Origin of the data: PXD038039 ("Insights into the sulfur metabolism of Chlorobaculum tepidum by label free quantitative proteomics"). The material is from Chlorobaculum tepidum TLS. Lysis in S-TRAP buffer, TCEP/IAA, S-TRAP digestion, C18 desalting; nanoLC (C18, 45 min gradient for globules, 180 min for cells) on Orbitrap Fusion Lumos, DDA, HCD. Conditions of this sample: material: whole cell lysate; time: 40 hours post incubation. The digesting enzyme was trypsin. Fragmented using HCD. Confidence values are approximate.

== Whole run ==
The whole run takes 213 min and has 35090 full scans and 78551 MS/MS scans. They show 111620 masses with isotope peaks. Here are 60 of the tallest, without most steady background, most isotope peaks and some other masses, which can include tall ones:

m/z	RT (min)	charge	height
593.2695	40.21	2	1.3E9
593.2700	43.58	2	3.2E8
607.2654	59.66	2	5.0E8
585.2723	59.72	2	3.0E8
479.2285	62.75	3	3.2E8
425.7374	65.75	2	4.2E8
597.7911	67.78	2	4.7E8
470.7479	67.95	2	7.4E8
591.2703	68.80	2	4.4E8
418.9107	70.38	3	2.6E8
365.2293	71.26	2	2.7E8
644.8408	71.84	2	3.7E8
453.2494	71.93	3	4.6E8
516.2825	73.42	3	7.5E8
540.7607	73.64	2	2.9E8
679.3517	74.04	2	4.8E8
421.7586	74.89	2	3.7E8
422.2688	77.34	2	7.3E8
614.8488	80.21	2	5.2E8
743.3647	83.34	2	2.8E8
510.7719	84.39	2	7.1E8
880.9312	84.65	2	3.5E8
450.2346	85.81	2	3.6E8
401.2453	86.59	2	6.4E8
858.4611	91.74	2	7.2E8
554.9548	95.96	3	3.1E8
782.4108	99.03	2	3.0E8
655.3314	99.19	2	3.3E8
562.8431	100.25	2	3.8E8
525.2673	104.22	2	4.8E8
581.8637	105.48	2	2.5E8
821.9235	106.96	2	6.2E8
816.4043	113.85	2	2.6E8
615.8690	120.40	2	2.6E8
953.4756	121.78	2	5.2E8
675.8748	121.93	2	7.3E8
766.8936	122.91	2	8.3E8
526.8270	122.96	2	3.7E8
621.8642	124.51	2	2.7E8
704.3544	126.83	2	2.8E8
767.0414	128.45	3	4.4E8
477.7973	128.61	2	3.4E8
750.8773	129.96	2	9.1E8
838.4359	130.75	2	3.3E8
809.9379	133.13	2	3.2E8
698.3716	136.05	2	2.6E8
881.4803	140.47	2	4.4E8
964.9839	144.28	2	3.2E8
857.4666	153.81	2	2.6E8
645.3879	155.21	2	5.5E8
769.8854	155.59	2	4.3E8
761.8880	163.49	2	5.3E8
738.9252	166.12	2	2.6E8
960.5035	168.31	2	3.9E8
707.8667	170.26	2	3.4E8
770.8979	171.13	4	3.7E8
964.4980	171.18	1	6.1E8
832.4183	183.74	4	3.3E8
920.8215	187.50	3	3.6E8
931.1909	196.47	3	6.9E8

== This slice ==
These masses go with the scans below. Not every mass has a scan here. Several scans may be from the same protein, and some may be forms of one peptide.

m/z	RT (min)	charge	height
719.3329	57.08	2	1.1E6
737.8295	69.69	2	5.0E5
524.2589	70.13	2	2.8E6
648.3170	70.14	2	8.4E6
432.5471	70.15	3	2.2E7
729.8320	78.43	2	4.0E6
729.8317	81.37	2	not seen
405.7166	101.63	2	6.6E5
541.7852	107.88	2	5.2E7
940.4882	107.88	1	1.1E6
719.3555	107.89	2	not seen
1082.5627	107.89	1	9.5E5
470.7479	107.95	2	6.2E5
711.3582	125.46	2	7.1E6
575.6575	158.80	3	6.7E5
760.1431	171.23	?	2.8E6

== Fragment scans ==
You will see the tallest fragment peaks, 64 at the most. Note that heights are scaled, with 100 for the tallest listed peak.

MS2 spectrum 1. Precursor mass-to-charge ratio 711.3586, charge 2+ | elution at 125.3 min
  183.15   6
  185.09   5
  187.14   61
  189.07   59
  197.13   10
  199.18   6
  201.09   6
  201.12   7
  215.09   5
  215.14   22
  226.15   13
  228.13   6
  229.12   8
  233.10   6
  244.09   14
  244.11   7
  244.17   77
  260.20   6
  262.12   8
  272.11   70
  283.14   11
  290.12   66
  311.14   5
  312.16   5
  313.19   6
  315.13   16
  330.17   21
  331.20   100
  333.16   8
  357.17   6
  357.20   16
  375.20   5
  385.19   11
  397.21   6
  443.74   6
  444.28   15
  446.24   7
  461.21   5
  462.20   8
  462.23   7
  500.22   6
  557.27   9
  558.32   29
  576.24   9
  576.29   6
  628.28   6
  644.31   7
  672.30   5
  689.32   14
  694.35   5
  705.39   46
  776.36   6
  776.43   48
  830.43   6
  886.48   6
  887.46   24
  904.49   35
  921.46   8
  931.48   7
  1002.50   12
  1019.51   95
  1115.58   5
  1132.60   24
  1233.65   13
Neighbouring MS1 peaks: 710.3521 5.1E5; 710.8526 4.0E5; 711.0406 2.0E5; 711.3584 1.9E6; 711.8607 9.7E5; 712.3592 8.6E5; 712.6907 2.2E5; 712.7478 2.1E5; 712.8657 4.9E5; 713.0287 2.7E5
Interpretation: GMTLDQAFNISPK
Estimated confidence: 99%
Ion assignments: 185.09 [internal SP]; 187.14 [internal TL-CO]; 189.07 [b2]; 197.13 [internal TL-H2O]; 201.12 [internal IS]; 215.09 [internal MT-H2O]; 215.14 [internal TL]; 226.15 [y2-H2O]; 228.13 [internal NI]; 229.12 [internal LD]; 233.10 [internal MT]; 244.09 [internal DQ]; 244.17 [y2]; 262.12 [a3]; 272.11 [b3-H2O]; 290.12 [b3]; 312.16 [internal TLD-H2O]; 313.19 [y3-H2O]; 315.13 [internal DQA]; 330.17 [internal TLD]; 331.20 [y3]; 333.16 [internal AFN]; 357.17 [internal LDQ]; 375.20 [internal FNI]; 385.19 [b4-H2O]; 443.74 [y8-H2O 2+]; 444.28 [y4]; 446.24 [internal AFNI]; 461.21 [internal QAFN]; 462.20 [internal DQAF]; 462.23 [internal FNIS]; 500.22 [b5-H2O]; 558.32 [y5]; 628.28 [b6-H2O]; 705.39 [y6]; 776.43 [y7]; 886.48 [y8-H2O]; 887.46 [y8-NH3]; 904.49 [y8]; 1019.51 [y9]; 1115.58 [y10-NH3]; 1132.60 [y10]; 1233.65 [y11]

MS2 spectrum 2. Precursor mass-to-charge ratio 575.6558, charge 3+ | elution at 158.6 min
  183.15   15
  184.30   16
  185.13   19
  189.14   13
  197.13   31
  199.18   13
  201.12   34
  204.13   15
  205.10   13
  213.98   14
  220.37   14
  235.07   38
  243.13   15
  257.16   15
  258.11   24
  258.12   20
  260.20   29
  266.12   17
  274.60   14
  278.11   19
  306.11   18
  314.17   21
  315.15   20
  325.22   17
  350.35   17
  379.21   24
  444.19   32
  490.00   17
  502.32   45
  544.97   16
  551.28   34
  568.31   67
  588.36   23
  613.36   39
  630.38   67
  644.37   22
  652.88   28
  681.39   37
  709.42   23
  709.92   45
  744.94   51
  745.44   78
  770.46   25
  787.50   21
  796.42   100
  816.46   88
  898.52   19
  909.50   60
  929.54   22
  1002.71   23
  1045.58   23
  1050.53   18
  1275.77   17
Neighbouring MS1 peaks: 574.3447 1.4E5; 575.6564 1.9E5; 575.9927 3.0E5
Interpretation: KPVENIDLWQEILK
Estimated confidence: 99%
Ion assignments: 260.20 [y2]; 325.22 [b3]; 444.19 [internal WQE]; 502.32 [y4]; 551.28 [b5-NH3]; 568.31 [b5]; 613.36 [y5-NH3]; 630.38 [y5]; 681.39 [b6]; 796.42 [b7]; 816.46 [y6]; 909.50 [b8]; 929.54 [y7]

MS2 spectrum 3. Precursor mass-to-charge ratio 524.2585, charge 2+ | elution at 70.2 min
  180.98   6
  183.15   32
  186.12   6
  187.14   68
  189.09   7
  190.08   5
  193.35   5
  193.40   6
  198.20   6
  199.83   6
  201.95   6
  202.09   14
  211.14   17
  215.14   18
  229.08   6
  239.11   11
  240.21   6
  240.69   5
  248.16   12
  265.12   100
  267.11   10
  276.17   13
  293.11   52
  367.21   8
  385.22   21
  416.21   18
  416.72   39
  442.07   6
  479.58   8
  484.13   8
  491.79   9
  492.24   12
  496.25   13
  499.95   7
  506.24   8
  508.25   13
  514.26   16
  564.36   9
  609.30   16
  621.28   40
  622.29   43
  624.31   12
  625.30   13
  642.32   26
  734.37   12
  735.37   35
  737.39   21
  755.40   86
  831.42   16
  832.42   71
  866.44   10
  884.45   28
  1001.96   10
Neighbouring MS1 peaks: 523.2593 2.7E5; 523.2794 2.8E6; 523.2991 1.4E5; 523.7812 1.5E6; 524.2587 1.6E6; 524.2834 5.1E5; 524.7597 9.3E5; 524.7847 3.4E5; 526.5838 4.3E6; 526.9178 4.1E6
Interpretation: YELQEHTK
Estimated confidence: 99%
Ion assignments: 248.16 [y2]; 265.12 [a2]; 293.11 [b2]; 367.21 [y3-H2O]; 385.22 [y3]; 496.25 [y4-H2O]; 508.25 [internal LQEH]; 514.26 [y4]; 624.31 [y5-H2O]; 625.30 [y5-NH3]; 642.32 [y5]; 737.39 [y6-H2O]; 755.40 [y6]; 866.44 [y7-H2O]; 884.45 [y7]

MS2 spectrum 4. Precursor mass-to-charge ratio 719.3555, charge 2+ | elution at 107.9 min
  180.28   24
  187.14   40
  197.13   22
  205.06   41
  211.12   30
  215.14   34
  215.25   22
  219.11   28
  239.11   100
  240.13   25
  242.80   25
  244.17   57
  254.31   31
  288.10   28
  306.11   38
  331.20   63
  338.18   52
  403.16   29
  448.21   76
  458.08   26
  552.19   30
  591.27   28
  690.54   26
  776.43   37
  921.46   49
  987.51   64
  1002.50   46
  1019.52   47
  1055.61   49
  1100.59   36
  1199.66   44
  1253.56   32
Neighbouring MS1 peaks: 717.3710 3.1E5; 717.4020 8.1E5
Compared with scan 1, the neutral mass is about 15.99 Da heavier. The peaks in common include that scan's y2, y3, y7 and y9. Shifted by that mass: that scan's b2 to 205.06, b3 to 306.11.
Interpretation: GM(ox)TLDQAFNISPK
Estimated confidence: 99%
Ion assignments: 205.06 [b2]; 244.17 [y2]; 288.10 [b3-H2O]; 306.11 [b3]; 331.20 [y3]; 776.43 [y7]; 1002.50 [y9-NH3]; 1019.52 [y9]

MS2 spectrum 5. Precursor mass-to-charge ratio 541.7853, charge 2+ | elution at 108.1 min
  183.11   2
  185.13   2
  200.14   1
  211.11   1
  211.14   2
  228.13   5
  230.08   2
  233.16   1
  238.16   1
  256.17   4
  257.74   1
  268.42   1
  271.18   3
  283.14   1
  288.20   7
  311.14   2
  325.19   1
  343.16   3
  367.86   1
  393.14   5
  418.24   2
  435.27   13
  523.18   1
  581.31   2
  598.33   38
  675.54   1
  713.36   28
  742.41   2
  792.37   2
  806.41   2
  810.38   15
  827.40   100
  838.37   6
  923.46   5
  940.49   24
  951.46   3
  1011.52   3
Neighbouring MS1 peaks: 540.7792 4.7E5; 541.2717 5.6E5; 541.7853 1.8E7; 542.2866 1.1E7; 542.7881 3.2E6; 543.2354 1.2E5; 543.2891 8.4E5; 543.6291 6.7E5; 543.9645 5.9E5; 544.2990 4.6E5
Interpretation: AAINDYFIR
Estimated confidence: 99%
Ion assignments: 185.13 [internal AI]; 200.14 [internal IN-CO]; 228.13 [internal IN]; 230.08 [internal ND]; 238.16 [b3-H2O]; 256.17 [b3]; 271.18 [y2-NH3]; 283.14 [internal YF-CO]; 288.20 [y2]; 311.14 [internal YF]; 343.16 [internal IND]; 393.14 [internal NDY]; 418.24 [y3-NH3]; 435.27 [y3]; 581.31 [y4-NH3]; 598.33 [y4]; 713.36 [y5]; 810.38 [y6-NH3]; 827.40 [y6]; 923.46 [y7-NH3]; 940.49 [y7]; 1011.52 [y8]

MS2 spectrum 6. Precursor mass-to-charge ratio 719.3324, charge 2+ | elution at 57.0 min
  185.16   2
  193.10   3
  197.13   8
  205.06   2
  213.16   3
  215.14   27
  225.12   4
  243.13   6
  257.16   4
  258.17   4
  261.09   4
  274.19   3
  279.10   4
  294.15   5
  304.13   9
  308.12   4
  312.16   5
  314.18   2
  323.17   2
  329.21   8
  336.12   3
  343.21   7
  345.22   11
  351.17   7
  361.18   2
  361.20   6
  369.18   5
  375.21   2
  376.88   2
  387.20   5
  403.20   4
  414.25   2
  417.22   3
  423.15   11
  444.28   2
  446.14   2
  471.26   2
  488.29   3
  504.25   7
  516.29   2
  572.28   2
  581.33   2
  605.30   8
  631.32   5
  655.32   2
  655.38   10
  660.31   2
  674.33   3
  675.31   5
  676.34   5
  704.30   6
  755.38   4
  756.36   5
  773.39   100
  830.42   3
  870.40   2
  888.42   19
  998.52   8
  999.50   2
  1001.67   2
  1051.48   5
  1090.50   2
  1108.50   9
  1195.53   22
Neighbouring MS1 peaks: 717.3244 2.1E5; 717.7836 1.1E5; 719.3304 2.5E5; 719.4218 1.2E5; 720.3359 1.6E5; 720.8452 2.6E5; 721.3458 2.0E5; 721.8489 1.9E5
Interpretation: EISGYDPATTNNR
Estimated confidence: 99%
Ion assignments: 215.14 [a2]; 225.12 [b2-H2O]; 243.13 [b2]; 279.10 [internal YD]; 308.12 [internal SGY]; 312.16 [b3-H2O]; 336.12 [internal GYD]; 369.18 [b4-H2O]; 387.20 [y7 2+]; 403.20 [y3]; 423.15 [internal SGYD]; 504.25 [y4]; 605.30 [y5]; 676.34 [y6]; 755.38 [y7-H2O]; 756.36 [y7-NH3]; 773.39 [y7]; 870.40 [y8-H2O]; 888.42 [y8]; 1051.48 [y9]; 1108.50 [y10]; 1195.53 [y11]

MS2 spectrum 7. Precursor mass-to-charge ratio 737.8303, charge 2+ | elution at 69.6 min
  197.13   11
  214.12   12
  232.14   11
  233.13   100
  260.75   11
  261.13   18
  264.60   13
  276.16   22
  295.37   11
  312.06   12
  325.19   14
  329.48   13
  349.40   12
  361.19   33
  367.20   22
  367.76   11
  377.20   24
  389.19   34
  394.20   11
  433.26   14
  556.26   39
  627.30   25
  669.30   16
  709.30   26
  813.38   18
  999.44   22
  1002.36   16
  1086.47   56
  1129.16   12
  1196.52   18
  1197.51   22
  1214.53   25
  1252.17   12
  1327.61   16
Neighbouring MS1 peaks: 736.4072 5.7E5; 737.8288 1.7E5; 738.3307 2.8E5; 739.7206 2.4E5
Interpretation: not identified

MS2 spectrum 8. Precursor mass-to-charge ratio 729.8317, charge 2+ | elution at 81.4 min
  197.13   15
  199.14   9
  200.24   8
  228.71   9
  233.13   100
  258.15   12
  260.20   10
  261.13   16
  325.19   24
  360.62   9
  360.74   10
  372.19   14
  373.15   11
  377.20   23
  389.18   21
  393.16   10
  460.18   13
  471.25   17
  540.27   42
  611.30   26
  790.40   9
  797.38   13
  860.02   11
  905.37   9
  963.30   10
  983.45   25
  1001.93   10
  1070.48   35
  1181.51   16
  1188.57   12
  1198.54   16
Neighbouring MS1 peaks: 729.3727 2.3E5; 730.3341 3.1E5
Interpretation: M(ox)LQSGEWAYTEK
Estimated confidence: 99%
Ion assignments: 197.13 [b2-CH4SO]; 233.13 [a2]; 258.15 [y2-H2O]; 261.13 [b2]; 325.19 [b3-CH4SO]; 373.15 [internal GEW]; 377.20 [y3]; 389.18 [b3]; 460.18 [internal SGEW]; 540.27 [y4]; 611.30 [y5]; 797.38 [y6]; 983.45 [y8]; 1070.48 [y9]; 1181.51 [y10-NH3]; 1198.54 [y10]

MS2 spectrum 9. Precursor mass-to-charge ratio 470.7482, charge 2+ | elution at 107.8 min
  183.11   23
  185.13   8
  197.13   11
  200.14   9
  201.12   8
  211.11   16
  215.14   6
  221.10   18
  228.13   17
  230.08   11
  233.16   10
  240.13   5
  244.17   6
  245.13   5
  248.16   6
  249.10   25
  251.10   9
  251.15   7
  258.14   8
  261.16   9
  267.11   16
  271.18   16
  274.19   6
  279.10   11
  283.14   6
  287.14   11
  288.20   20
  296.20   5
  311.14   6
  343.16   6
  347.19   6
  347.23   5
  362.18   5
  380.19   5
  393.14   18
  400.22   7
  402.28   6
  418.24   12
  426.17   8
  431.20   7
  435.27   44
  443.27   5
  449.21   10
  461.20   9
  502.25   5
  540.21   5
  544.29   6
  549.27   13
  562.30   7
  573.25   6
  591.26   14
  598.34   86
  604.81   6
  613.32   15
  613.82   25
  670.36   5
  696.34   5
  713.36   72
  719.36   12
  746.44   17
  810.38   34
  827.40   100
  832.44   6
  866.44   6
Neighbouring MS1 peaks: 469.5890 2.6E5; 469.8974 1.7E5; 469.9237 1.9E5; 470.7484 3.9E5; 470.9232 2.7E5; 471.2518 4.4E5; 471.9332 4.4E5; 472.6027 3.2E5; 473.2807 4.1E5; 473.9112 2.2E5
Against scan 5, the neutral mass is about 142.07 Da lighter. The peaks in common include scan 5's y2, y3, y4, y5 and y6.
Interpretation: INDYFIR
Estimated confidence: 99%
Ion assignments: 200.14 [a2]; 211.11 [b2-NH3]; 228.13 [b2]; 230.08 [internal ND]; 233.16 [internal FI-CO]; 251.10 [internal DY-CO]; 261.16 [internal FI]; 271.18 [y2-NH3]; 279.10 [internal DY]; 283.14 [internal YF-CO]; 288.20 [y2]; 311.14 [internal YF]; 343.16 [b3]; 393.14 [internal NDY]; 418.24 [y3-NH3]; 426.17 [internal DYF]; 435.27 [y3]; 540.21 [internal NDYF]; 598.34 [y4]; 696.34 [y5-NH3]; 713.36 [y5]; 810.38 [y6-NH3]; 827.40 [y6]

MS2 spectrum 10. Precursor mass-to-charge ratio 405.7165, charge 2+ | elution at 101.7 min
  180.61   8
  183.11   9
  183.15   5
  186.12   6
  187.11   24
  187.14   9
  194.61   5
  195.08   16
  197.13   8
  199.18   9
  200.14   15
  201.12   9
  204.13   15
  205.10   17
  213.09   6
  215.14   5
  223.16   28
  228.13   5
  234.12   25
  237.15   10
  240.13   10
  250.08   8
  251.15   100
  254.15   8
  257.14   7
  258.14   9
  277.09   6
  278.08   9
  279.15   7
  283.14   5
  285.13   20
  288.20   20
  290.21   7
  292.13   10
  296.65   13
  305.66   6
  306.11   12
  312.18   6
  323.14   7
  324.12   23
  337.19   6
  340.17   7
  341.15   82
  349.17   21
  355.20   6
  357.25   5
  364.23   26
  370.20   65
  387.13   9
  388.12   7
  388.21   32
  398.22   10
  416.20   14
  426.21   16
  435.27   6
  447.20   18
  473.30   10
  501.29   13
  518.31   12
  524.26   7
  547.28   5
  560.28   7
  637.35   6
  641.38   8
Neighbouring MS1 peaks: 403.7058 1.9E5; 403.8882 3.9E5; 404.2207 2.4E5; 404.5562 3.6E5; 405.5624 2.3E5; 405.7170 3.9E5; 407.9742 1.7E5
Interpretation: IHLHFGS
Estimated confidence: 90%
Ion assignments: 223.16 [a2]; 251.15 [b2]; 292.13 [y3-H2O]; 340.17 [y6-H2O 2+]; 349.17 [y6 2+]; 364.23 [b3]; 388.21 [internal HLH]; 398.22 [internal LHF]; 447.20 [y4]; 473.30 [a4]; 501.29 [b4]; 560.28 [y5]

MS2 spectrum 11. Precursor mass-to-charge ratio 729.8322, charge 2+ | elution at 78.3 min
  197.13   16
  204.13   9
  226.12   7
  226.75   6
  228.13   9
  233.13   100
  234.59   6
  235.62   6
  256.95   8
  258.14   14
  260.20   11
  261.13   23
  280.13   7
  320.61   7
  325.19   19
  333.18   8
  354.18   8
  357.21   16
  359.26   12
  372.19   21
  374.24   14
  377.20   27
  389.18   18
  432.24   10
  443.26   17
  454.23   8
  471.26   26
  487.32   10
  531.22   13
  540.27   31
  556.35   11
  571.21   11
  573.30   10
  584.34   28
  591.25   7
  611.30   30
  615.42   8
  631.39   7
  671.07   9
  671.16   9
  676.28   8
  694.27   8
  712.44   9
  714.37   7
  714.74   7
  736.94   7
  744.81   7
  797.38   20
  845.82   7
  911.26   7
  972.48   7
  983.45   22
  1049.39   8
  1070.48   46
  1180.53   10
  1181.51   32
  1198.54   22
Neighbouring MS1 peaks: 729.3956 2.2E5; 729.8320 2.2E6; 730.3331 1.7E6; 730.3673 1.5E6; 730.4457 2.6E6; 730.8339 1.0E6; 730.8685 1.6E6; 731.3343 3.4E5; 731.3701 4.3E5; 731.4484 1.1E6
The same precursor as scan 8, but 3 min earlier. Recurring here: that scan's b3, y3, y4, y5, y6, y8, y9 and y10.
Interpretation: M(ox)LQSGEWAYTEK
Estimated confidence: 99%
Ion assignments: 197.13 [b2-CH4SO]; 233.13 [a2]; 258.14 [y2-H2O]; 261.13 [b2]; 325.19 [b3-CH4SO]; 377.20 [y3]; 389.18 [b3]; 540.27 [y4]; 611.30 [y5]; 797.38 [y6]; 983.45 [y8]; 1070.48 [y9]; 1180.53 [y10-H2O]; 1181.51 [y10-NH3]; 1198.54 [y10]

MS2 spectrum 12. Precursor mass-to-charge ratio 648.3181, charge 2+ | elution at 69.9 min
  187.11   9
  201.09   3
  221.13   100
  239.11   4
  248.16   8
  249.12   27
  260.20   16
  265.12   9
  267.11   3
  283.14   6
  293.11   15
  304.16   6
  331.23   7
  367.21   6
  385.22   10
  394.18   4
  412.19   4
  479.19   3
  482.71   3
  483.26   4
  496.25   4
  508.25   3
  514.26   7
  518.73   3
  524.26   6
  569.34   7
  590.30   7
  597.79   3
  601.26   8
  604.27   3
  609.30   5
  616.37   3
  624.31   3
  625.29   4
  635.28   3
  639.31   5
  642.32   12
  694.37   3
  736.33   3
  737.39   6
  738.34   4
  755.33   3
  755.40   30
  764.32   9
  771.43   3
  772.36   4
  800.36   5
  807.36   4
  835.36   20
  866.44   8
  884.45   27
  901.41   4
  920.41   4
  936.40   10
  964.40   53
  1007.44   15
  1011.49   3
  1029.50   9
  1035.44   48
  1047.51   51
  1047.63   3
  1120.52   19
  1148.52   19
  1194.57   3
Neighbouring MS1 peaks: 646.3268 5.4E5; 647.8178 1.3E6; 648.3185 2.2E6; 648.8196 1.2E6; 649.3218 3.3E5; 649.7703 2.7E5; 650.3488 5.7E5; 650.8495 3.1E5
Compared with scan 3, the neutral mass is about 248.12 Da heavier. The two peak together, so the shorter may have broken off the longer in the ion source. The peaks in common include scan 3's y2, y3, y4, y5, y6 and y7.
Interpretation: TFYELQEHTK
Estimated confidence: 99%
Ion assignments: 221.13 [a2]; 239.11 [internal HT]; 248.16 [y2]; 249.12 [b2]; 265.12 [internal YE-CO]; 267.11 [internal EH]; 293.11 [internal YE]; 367.21 [y3-H2O]; 385.22 [y3]; 394.18 [b3-H2O]; 412.19 [b3]; 496.25 [y4-H2O]; 508.25 [internal LQEH]; 514.26 [y4]; 524.26 [y8 2+]; 597.79 [y9 2+]; 624.31 [y5-H2O]; 625.29 [y5-NH3]; 639.31 [precursor-H2O 2+]; 642.32 [y5]; 737.39 [y6-H2O]; 755.40 [y6]; 866.44 [y7-H2O]; 884.45 [y7]; 1029.50 [y8-H2O]; 1047.51 [y8]; 1194.57 [y9]
Further peaks fit a co-eluting peptide: DVDRDYAEALK, charge 2, m/z 647.82; its peaks: 260.20 [y2]; 331.23 [y3]; 601.26 [b5]; 694.37 [y6]; 764.32 [b6]; 835.36 [b7]; 964.40 [b8]; 1035.44 [b9]; 1148.52 [b10]

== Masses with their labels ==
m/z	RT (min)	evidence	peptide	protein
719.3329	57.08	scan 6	EISGYDPATTNNR	rnhA
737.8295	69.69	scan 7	no label	-
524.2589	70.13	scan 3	YELQEHTK	iscU
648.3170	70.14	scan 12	TFYELQEHTK	iscU
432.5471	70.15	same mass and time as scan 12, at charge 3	TFYELQEHTK	iscU
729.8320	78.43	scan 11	M(ox)LQSGEWAYTEK	iscU
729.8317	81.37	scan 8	M(ox)LQSGEWAYTEK	iscU
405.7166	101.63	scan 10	IHLHFGS	iscU
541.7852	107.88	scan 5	AAINDYFIR	iscU
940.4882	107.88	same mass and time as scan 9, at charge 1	INDYFIR	iscU
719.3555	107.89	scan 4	GM(ox)TLDQAFNISPK	iscU
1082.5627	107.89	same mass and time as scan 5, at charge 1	AAINDYFIR	iscU
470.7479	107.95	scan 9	INDYFIR	iscU
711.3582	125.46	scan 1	GMTLDQAFNISPK	iscU
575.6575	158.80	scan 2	KPVENIDLWQEILK	rnhA
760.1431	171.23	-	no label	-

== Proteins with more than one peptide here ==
- Scans 1, 3, 4, 5, 8, 9, 10, 11 and 12: 7 peptides of IscU protein (iscU, Q8KB04). These scans cover residues 1-12, 86-98, 124-132, 168-177 and 197-203 of its 203 residues.
- Scans 2 and 6: 2 peptides of Ribonuclease H (rnhA, H2VFJ7). These scans cover residues 34-46 and 97-110 of its 146 residues.